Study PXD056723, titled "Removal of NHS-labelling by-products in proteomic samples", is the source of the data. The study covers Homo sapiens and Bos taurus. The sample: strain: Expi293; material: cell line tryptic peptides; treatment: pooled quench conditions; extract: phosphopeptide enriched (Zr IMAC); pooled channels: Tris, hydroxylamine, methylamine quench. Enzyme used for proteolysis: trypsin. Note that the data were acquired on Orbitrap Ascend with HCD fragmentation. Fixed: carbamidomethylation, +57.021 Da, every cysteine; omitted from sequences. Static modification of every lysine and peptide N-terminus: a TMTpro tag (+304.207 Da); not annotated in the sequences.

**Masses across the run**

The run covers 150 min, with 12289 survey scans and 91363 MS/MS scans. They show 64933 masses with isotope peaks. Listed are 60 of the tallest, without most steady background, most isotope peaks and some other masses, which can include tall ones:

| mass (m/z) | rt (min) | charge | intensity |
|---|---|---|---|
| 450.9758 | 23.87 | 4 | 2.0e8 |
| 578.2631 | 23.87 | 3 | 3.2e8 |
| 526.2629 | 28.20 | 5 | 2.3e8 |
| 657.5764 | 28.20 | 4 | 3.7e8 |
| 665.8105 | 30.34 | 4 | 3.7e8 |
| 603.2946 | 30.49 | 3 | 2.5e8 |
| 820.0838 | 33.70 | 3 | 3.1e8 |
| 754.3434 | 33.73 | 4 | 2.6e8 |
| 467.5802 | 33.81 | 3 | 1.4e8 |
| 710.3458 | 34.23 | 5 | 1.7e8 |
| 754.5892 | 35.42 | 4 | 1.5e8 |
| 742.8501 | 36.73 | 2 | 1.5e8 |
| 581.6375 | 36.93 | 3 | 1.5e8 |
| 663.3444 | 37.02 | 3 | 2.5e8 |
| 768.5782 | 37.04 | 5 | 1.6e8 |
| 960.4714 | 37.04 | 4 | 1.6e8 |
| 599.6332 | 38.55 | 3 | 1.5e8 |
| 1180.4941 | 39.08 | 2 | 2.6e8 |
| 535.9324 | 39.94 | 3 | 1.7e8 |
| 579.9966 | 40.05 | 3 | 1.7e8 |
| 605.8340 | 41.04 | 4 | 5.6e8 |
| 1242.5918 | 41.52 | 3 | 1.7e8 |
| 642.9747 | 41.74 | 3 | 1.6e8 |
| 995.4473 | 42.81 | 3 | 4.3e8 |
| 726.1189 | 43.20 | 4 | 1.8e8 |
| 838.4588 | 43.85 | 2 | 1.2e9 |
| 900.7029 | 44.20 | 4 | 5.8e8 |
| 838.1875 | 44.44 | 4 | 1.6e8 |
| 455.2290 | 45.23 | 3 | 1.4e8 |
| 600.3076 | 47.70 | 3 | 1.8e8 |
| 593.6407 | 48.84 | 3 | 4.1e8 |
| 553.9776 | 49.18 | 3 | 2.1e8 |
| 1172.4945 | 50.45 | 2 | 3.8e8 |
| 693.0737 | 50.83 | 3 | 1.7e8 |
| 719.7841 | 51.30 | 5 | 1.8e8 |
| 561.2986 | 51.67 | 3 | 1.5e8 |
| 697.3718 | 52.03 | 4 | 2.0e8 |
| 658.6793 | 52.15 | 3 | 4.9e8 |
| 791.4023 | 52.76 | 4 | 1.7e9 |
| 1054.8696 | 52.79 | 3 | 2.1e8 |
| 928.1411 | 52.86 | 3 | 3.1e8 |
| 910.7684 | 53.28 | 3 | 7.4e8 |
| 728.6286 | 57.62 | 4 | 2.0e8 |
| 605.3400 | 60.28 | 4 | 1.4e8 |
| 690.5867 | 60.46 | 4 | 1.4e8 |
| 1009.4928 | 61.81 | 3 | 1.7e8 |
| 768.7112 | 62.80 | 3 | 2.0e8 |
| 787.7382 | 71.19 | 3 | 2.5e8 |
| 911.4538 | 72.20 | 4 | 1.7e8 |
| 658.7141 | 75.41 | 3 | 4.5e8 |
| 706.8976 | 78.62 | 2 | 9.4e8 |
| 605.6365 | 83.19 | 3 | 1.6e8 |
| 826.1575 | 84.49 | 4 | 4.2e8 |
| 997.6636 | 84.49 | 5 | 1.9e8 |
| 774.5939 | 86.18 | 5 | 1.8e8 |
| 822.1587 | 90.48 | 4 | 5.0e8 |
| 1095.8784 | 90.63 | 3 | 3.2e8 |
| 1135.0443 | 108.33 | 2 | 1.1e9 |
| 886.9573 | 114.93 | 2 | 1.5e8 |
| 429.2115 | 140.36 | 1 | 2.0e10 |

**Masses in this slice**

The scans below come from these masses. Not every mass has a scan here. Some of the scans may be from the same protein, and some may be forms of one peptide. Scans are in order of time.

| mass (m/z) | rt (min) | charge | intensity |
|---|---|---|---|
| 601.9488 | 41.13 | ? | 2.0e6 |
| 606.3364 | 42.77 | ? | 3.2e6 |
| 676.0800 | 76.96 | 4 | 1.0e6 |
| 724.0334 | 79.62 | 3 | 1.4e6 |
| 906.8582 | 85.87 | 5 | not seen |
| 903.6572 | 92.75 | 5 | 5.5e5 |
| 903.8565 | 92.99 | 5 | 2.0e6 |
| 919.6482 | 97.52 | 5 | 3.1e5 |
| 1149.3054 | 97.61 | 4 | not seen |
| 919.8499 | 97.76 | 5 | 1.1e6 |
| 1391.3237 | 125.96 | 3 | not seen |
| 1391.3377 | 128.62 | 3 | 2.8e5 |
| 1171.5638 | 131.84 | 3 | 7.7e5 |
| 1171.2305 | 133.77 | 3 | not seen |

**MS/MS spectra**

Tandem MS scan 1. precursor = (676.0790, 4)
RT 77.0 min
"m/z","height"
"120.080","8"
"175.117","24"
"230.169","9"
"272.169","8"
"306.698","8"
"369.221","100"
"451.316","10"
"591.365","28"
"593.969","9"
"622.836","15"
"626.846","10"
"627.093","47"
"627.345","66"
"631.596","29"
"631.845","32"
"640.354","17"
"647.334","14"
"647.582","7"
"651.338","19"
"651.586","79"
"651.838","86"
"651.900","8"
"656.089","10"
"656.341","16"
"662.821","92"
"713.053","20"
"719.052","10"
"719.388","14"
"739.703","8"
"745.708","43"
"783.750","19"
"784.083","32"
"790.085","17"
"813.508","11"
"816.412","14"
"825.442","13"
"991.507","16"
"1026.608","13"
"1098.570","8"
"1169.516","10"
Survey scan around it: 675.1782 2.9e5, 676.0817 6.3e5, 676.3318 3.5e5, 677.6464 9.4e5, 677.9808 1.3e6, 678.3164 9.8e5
Annotation:
175.12: y1 +R
272.17: y2 +P
369.22: y3 +P
640.35: y8^2
825.44: b4
591.37: y8-H3PO4^2
631.85: y8-NH3^2
662.82: b8-H3PO4^2
651.59: prec-H3PO4^4
120.08: Imm-F
651.84: prec-H3PO4^4 iso1
Possible identities:
- FLMECRNS[Phospho]PVTKT[Phospho]PPR: 75%
- FLMECRNS[Phospho]PVT[Phospho]KTPPR: 15%
The doubt is over which residue is modified.
From: Eukaryotic translation initiation factor 4E-binding protein 1 (EIF4EBP1, Q13541)

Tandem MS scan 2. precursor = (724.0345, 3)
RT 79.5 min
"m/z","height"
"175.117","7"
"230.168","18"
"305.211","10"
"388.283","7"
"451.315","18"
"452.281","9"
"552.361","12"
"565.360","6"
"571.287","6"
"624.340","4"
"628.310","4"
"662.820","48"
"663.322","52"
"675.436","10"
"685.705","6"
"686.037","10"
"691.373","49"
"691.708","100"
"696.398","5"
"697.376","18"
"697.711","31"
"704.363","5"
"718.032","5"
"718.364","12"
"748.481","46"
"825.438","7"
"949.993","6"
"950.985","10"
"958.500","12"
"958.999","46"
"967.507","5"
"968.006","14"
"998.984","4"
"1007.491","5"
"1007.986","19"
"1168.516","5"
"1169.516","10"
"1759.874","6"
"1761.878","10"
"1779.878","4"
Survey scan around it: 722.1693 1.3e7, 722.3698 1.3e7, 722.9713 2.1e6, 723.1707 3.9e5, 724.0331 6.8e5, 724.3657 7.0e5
Annotation:
451.32: y1 +K
552.36: y2 +T
748.48: y4 +PV
452.28: b1 +F
565.36: b2 +L
696.40: b3 +M
825.44: b4 +E
571.29: b6^2 +CR
628.31: b7^2 +N
624.34: y8-H3PO4^2
662.82: b8-H3PO4^2
691.37: prec-H3PO4^3
718.03: prec-H2O^3
305.21: cleaved tag
663.32: b8-H3PO4^2 iso1
691.71: prec-H3PO4^3 iso1
718.36: prec-H2O^3 iso1
Possible identities:
- FLMECRNS[Phospho]PVTK: 99%
From: Eukaryotic translation initiation factor 4E-binding protein 1 (EIF4EBP1, Q13541)

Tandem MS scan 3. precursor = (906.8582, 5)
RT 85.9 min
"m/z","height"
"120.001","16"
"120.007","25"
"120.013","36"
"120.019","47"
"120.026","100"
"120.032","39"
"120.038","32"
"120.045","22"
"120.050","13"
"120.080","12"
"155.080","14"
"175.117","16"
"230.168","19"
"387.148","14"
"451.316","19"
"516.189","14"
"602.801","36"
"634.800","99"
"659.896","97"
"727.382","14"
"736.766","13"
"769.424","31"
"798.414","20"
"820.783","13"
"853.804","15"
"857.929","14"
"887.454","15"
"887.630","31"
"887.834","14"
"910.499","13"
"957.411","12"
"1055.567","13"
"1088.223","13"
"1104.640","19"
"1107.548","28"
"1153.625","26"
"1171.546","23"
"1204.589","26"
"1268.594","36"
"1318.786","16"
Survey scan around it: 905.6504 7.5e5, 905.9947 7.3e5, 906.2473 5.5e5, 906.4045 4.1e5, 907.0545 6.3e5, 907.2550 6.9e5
Annotation:
175.12: y1 +R
727.38: y6
798.41: y7 +A
1171.55: y10 +PM[Oxidation]E
1268.59: y11 +P
634.80: y11^2
1153.63: b15^2
769.42: b15^3
820.78: b17^3 +PG
853.80: b18^3 +V
1088.22: b25^3
1107.55: y10-CH4SO
1204.59: y11-CH4SO
602.80: y11-CH4SO^2
1318.79: b7-H3PO4
659.90: b7-H3PO4^2
1104.64: b15-H3PO4^2
155.08: PG internal
387.15: PSSD internal
516.19: PSSDE internal
Possible identities:
- NS[Phospho]PVTKTPPRDLPTIPGVTSPSSDEPPM[Oxidation]EASQSHLR: 75%
- NSPVTKT[Phospho]PPRDLPTIPGVTSPSSDEPPM[Oxidation]EASQSHLR: 10%
The doubt is over which residue is modified.
From: Eukaryotic translation initiation factor 4E-binding protein 1 (EIF4EBP1, Q13541)

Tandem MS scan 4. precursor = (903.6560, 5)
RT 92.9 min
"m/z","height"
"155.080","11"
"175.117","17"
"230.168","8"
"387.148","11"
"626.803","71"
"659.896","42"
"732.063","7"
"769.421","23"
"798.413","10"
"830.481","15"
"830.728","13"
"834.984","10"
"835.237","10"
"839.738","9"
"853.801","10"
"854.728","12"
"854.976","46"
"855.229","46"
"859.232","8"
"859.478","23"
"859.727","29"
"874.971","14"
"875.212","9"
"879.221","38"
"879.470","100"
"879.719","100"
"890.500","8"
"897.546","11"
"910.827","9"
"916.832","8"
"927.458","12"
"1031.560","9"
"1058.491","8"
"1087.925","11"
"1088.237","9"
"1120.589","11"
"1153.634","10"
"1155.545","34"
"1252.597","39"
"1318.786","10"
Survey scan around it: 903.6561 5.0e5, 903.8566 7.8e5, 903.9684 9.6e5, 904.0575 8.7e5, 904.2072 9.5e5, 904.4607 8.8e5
Annotation:
175.12: y1 +R
798.41: y7
927.46: y8 +E
1058.49: y9 +M
1155.55: y10 +P
1252.60: y11 +P
626.80: y11^2
1153.63: b15^2
769.42: b15^3
853.80: b18^3 +PGV
1318.79: b7-H3PO4
659.90: b7-H3PO4^2
874.97: b10-H2O^2
387.15: PSSD internal
Possible identities:
- NS[Phospho]PVTKTPPRDLPTIPGVTSPSSDEPPMEASQSHLR: 75%
- NSPVTKT[Phospho]PPRDLPTIPGVTSPSSDEPPMEASQSHLR: 10%
The doubt is over which residue is modified.
From: Eukaryotic translation initiation factor 4E-binding protein 1 (EIF4EBP1, Q13541)

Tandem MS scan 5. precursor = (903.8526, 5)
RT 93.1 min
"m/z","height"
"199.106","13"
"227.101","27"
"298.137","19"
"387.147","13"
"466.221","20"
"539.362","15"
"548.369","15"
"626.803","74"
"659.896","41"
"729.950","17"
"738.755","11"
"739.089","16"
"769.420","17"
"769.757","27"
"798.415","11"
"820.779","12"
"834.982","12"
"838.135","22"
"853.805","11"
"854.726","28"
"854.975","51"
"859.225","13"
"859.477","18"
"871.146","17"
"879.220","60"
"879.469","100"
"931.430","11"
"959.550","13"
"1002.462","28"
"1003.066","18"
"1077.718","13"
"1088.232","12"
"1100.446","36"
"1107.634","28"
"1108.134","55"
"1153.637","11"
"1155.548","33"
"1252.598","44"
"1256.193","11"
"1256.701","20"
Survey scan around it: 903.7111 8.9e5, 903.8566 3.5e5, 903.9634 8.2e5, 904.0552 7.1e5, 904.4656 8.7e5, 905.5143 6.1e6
Annotation:
798.42: y7
1155.55: y10 +PME
1252.60: y11 +P
626.80: y11^2
1153.64: b15^2
769.42: b15^3
820.78: b17^3 +PG
853.81: b18^3 +V
1088.23: b25^3
659.90: b7-H3PO4^2
387.15: PSSD internal
769.76: b15^3 iso1
Possible identities:
- NS[Phospho]PVTKTPPRDLPTIPGVTSPSSDEPPMEASQSHLR isolated at M+1: 50%
- NSPVTKT[Phospho]PPRDLPTIPGVTSPSSDEPPMEASQSHLR isolated at M+1: 5%
The doubt is over which residue is modified.
From: Eukaryotic translation initiation factor 4E-binding protein 1 (EIF4EBP1, Q13541), if the peptide is right

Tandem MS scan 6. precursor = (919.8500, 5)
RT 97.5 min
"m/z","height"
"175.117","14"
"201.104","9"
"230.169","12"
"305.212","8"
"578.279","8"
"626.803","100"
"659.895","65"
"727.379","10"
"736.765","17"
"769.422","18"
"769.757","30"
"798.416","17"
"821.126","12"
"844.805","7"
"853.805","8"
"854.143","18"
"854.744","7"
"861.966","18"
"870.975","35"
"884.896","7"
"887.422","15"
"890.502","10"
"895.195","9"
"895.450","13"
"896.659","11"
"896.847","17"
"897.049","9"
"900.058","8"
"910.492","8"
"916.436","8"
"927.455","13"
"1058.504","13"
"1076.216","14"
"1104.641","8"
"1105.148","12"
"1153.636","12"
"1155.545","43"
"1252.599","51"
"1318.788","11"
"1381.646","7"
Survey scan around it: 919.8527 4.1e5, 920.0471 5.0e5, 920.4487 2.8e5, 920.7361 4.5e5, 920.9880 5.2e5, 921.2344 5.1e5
Annotation:
175.12: y1 +R
727.38: y6
798.42: y7 +A
927.46: y8 +E
1058.50: y9 +M
1155.55: y10 +P
578.28: y10^2
1252.60: y11 +P
626.80: y11^2
1381.65: y12 +E
1153.64: b15^2
769.42: b15^3
853.81: b18^3 +PGV
1318.79: b7-H3PO4
659.90: b7-H3PO4^2
1104.64: b15-H3PO4^2
900.06: prec-H3PO4^5
305.21: cleaved tag
769.76: b15^3 iso1
854.14: b18^3 iso1
1105.15: b15-H3PO4^2 iso1
Possible identities:
- NS[Phospho]PVTKTPPRDLPTIPGVTS[Phospho]PSSDEPPMEASQSHLR isolated at M+1: 30%
- NS[Phospho]PVTKTPPRDLPTIPGVTSPSS[Phospho]DEPPMEASQSHLR isolated at M+1: 15%
- NS[Phospho]PVTKTPPRDLPTIPGVTSPS[Phospho]SDEPPMEASQSHLR isolated at M+1: 15%
- NSPVTKT[Phospho]PPRDLPTIPGVTS[Phospho]PSSDEPPMEASQSHLR isolated at M+1: 10%
The doubt is over which residue is modified.
From: Eukaryotic translation initiation factor 4E-binding protein 1 (EIF4EBP1, Q13541), if the peptide is right

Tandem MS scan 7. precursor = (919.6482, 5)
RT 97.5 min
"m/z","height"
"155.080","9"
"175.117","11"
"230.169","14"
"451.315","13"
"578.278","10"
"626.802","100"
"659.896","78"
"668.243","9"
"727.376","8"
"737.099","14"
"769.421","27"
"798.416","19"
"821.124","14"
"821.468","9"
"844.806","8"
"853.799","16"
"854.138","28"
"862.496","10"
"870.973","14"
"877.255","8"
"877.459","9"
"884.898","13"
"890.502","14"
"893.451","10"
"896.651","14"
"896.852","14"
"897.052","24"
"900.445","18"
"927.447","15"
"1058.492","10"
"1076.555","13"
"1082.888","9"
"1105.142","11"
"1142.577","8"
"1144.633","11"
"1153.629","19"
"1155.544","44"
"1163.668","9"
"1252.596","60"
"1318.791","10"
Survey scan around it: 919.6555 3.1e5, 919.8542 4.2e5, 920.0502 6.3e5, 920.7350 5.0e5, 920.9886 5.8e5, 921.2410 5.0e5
Annotation:
175.12: y1 +R
727.38: y6
798.42: y7 +A
927.45: y8 +E
1058.49: y9 +M
1155.54: y10 +P
578.28: y10^2
1252.60: y11 +P
626.80: y11^2
1153.63: b15^2
769.42: b15^3
853.80: b18^3 +PGV
1318.79: b7-H3PO4
659.90: b7-H3PO4^2
1144.63: b15-H2O^2
155.08: PG internal
854.14: b18^3 iso1
Possible identities:
- NS[Phospho]PVTKTPPRDLPTIPGVTS[Phospho]PSSDEPPMEASQSHLR: 30%
- NS[Phospho]PVTKTPPRDLPTIPGVTSPSS[Phospho]DEPPMEASQSHLR: 15%
- NS[Phospho]PVTKTPPRDLPTIPGVTSPS[Phospho]SDEPPMEASQSHLR: 10%
- NSPVTKT[Phospho]PPRDLPTIPGVTS[Phospho]PSSDEPPMEASQSHLR: 10%
The doubt is over which residue is modified.
From: Eukaryotic translation initiation factor 4E-binding protein 1 (EIF4EBP1, Q13541), if the peptide is right

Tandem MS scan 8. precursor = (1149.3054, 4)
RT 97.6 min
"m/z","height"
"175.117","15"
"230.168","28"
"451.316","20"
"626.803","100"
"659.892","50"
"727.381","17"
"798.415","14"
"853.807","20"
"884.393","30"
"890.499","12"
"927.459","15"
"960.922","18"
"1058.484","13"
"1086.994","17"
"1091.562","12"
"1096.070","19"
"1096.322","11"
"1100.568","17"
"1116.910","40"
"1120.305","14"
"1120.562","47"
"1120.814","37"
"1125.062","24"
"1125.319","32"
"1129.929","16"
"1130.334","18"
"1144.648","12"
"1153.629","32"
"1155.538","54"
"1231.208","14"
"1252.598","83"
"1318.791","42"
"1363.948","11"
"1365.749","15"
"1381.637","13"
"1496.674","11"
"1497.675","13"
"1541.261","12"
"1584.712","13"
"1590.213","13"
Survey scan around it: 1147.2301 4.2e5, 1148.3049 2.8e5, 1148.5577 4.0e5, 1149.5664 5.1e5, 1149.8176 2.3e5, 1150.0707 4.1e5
Annotation:
175.12: y1 +R
727.38: y6
798.42: y7 +A
927.46: y8 +E
1058.48: y9 +M
1155.54: y10 +P
1252.60: y11 +P
626.80: y11^2
1381.64: y12 +E
1496.67: y13 +D
884.39: y16^2 +PSS
1153.63: b15^2
853.81: b18^3 +PGV
1318.79: b7-H3PO4
659.89: b7-H3PO4^2
1231.21: b18-H3PO4^2
1541.26: b23-NH3^2
1497.68: y13 iso1
Possible identities:
- NS[Phospho]PVTKTPPRDLPTIPGVTS[Phospho]PSSDEPPMEASQSHLR: 50%
- NSPVTKT[Phospho]PPRDLPTIPGVTS[Phospho]PSSDEPPMEASQSHLR: 20%
The doubt is over which residue is modified.
From: Eukaryotic translation initiation factor 4E-binding protein 1 (EIF4EBP1, Q13541), if the peptide is right

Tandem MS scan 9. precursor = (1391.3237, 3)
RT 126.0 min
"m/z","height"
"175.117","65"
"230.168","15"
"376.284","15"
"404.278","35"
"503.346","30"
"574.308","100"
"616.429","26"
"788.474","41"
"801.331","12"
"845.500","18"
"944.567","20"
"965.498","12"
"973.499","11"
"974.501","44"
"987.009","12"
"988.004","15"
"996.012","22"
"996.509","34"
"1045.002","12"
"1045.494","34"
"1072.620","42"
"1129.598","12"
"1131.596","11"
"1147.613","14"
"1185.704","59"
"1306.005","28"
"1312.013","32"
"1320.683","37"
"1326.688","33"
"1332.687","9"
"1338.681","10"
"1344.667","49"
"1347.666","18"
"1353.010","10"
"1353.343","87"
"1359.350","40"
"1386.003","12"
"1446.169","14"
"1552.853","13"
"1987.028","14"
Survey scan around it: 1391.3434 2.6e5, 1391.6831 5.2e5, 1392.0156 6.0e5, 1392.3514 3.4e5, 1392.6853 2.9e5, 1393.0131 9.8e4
Annotation:
175.12: y1 +R
1147.61: y10
574.31: y10^2
1045.00: y19^2
404.28: b1 +V
503.35: b2 +V
616.43: b3 +L
788.47: b5 +GD
845.50: b6 +G
944.57: b7 +V
1072.62: b8 +Q
1185.70: b9 +L
1129.60: y10-H2O
996.01: y19-H3PO4^2
376.28: a1
996.51: y19-H3PO4^2 iso1
Possible identities:
- VVLGDGVQLPPGDYSTT[Phospho]PGGTLFSTT[Phospho]PGGTRIIYDR: 40%
- VVLGDGVQLPPGDYSTT[Phospho]PGGTLFS[Phospho]TTPGGTRIIYDR: 10%
- VVLGDGVQLPPGDYS[Phospho]TTPGGTLFSTT[Phospho]PGGTRIIYDR: 10%
- VVLGDGVQLPPGDYSTT[Phospho]PGGT[Phospho]LFSTTPGGTRIIYDR: 5%
The doubt is over which residue is modified.
From: Eukaryotic translation initiation factor 4E-binding protein 1 (EIF4EBP1, Q13541), if the peptide is right

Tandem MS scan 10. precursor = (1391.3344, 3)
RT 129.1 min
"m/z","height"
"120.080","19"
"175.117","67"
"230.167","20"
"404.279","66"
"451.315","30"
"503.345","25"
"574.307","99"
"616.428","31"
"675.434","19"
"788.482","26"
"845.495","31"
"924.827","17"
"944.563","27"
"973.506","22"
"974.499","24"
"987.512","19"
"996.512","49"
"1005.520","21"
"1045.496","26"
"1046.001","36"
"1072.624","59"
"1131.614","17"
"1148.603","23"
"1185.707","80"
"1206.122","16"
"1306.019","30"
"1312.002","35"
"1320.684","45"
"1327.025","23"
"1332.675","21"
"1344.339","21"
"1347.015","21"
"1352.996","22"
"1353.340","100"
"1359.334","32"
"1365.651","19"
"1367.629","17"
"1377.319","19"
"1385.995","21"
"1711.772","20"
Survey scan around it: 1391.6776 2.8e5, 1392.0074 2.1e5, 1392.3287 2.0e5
Annotation:
175.12: y1 +R
574.31: y10^2
404.28: b1 +V
503.35: b2 +V
616.43: b3 +L
788.48: b5 +GD
845.50: b6 +G
944.56: b7 +V
1072.62: b8 +Q
1185.71: b9 +L
120.08: Imm-F
Possible identities:
- VVLGDGVQLPPGDYSTTPGGTLFS[Phospho]TT[Phospho]PGGTRIIYDR: 5%
- VVLGDGVQLPPGDYS[Phospho]TTPGGTLFSTT[Phospho]PGGTRIIYDR: 5%
- VVLGDGVQLPPGDYSTT[Phospho]PGGTLFSTT[Phospho]PGGTRIIYDR: 5%
- VVLGDGVQLPPGDYS[Phospho]TT[Phospho]PGGTLFSTTPGGTRIIYDR: 5%
The doubt is over which residue is modified.
From: Eukaryotic translation initiation factor 4E-binding protein 1 (EIF4EBP1, Q13541), if the peptide is right

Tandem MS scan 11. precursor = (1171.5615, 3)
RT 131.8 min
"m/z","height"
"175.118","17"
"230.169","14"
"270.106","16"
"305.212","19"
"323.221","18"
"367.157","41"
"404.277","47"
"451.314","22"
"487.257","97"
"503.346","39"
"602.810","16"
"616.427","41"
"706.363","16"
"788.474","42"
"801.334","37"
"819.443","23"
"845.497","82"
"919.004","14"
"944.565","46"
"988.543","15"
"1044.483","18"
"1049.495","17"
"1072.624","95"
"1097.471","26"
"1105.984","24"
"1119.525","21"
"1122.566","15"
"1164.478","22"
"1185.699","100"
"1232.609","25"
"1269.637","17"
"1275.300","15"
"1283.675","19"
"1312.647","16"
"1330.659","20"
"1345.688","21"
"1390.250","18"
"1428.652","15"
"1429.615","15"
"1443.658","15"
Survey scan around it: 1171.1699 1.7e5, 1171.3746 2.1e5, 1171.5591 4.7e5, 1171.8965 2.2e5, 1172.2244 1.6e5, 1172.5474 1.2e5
Annotation:
175.12: y1 +R
487.26: y5
1428.65: y14
404.28: b1 +V
503.35: b2 +V
616.43: b3 +L
788.47: b5 +GD
845.50: b6 +G
944.57: b7 +V
1072.62: b8 +Q
1185.70: b9 +L
1330.66: y14-H3PO4
270.11: PGD internal
367.16: PPGD internal
305.21: cleaved tag
Possible identities:
- VVLGDGVQLPPGDYSTT[Phospho]PGGTLFSTT[Phospho]PGGTR isolated at M+1: 20%
- VVLGDGVQLPPGDYSTT[Phospho]PGGTLFS[Phospho]TTPGGTR isolated at M+1: 15%
- VVLGDGVQLPPGDYS[Phospho]TTPGGTLFSTT[Phospho]PGGTR isolated at M+1: 10%
- VVLGDGVQLPPGDYS[Phospho]TTPGGTLFS[Phospho]TTPGGTR isolated at M+1: 10%
The doubt is over which residue is modified.
From: Eukaryotic translation initiation factor 4E-binding protein 1 (EIF4EBP1, Q13541), if the peptide is right

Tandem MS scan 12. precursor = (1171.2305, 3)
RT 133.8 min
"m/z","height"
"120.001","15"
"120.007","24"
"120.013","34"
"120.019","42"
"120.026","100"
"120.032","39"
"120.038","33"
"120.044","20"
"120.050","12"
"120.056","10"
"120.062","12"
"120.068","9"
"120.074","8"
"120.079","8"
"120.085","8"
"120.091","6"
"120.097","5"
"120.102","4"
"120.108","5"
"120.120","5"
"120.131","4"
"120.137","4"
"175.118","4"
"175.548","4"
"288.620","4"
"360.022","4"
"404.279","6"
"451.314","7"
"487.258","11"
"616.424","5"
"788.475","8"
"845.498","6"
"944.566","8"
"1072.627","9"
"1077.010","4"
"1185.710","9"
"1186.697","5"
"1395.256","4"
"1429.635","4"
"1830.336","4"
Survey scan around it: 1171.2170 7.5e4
Annotation:
175.12: y1 +R
487.26: y5
404.28: b1 +V
616.42: b3 +VL
788.48: b5 +GD
845.50: b6 +G
944.57: b7 +V
1072.63: b8 +Q
1185.71: b9 +L
120.08: Imm-F
Possible identities:
- VVLGDGVQLPPGDYSTTPGGTLFS[Phospho]TT[Phospho]PGGTR: 10%
- VVLGDGVQLPPGDYSTT[Phospho]PGGTLFSTT[Phospho]PGGTR: 10%
- VVLGDGVQLPPGDYS[Phospho]TTPGGTLFSTT[Phospho]PGGTR: 10%
- VVLGDGVQLPPGDYSTT[Phospho]PGGTLFS[Phospho]TTPGGTR: 5%
The doubt is over which residue is modified.
From: Eukaryotic translation initiation factor 4E-binding protein 1 (EIF4EBP1, Q13541), if the peptide is right

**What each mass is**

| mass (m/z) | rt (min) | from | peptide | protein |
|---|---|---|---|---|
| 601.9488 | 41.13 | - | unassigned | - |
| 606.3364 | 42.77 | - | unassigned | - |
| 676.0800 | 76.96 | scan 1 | FLMECRNS[Phospho]PVTKT[Phospho]PPR (site uncertain) | EIF4EBP1 |
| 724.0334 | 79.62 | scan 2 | FLMECRNS[Phospho]PVTK | EIF4EBP1 |
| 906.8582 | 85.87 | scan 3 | NS[Phospho]PVTKTPPRDLPTIPGVTSPSSDEPPM[Oxidation]EASQSHLR (site uncertain) | EIF4EBP1 |
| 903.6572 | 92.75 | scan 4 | NS[Phospho]PVTKTPPRDLPTIPGVTSPSSDEPPMEASQSHLR (site uncertain) | EIF4EBP1 |
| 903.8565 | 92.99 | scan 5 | NS[Phospho]PVTKTPPRDLPTIPGVTSPSSDEPPMEASQSHLR isolated at M+1 (only a guess) | EIF4EBP1, if the peptide is right |
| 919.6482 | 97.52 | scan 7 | NS[Phospho]PVTKTPPRDLPTIPGVTS[Phospho]PSSDEPPMEASQSHLR (only a guess) | EIF4EBP1, if the peptide is right |
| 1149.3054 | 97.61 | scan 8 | NS[Phospho]PVTKTPPRDLPTIPGVTS[Phospho]PSSDEPPMEASQSHLR (uncertain) | EIF4EBP1, if the peptide is right |
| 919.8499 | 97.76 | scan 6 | NS[Phospho]PVTKTPPRDLPTIPGVTS[Phospho]PSSDEPPMEASQSHLR isolated at M+1 (only a guess) | EIF4EBP1, if the peptide is right |
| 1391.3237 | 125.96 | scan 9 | VVLGDGVQLPPGDYSTT[Phospho]PGGTLFSTT[Phospho]PGGTRIIYDR (only a guess) | EIF4EBP1, if the peptide is right |
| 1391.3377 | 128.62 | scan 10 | VVLGDGVQLPPGDYSTTPGGTLFS[Phospho]TT[Phospho]PGGTRIIYDR (only a guess) | EIF4EBP1, if the peptide is right |
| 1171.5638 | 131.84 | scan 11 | VVLGDGVQLPPGDYSTT[Phospho]PGGTLFSTT[Phospho]PGGTR isolated at M+1 (only a guess) | EIF4EBP1, if the peptide is right |
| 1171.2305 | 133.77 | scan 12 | VVLGDGVQLPPGDYSTTPGGTLFS[Phospho]TT[Phospho]PGGTR (only a guess) | EIF4EBP1, if the peptide is right |

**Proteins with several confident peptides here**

- Scans 1, 2, 3 and 4: 3 peptides of Eukaryotic translation initiation factor 4E-binding protein 1 (EIF4EBP1, Q13541). These scans cover residues 58-99 of its 118 residues. Scans 5, 6, 7, 8, 9, 10, 11 and 12 may belong here too.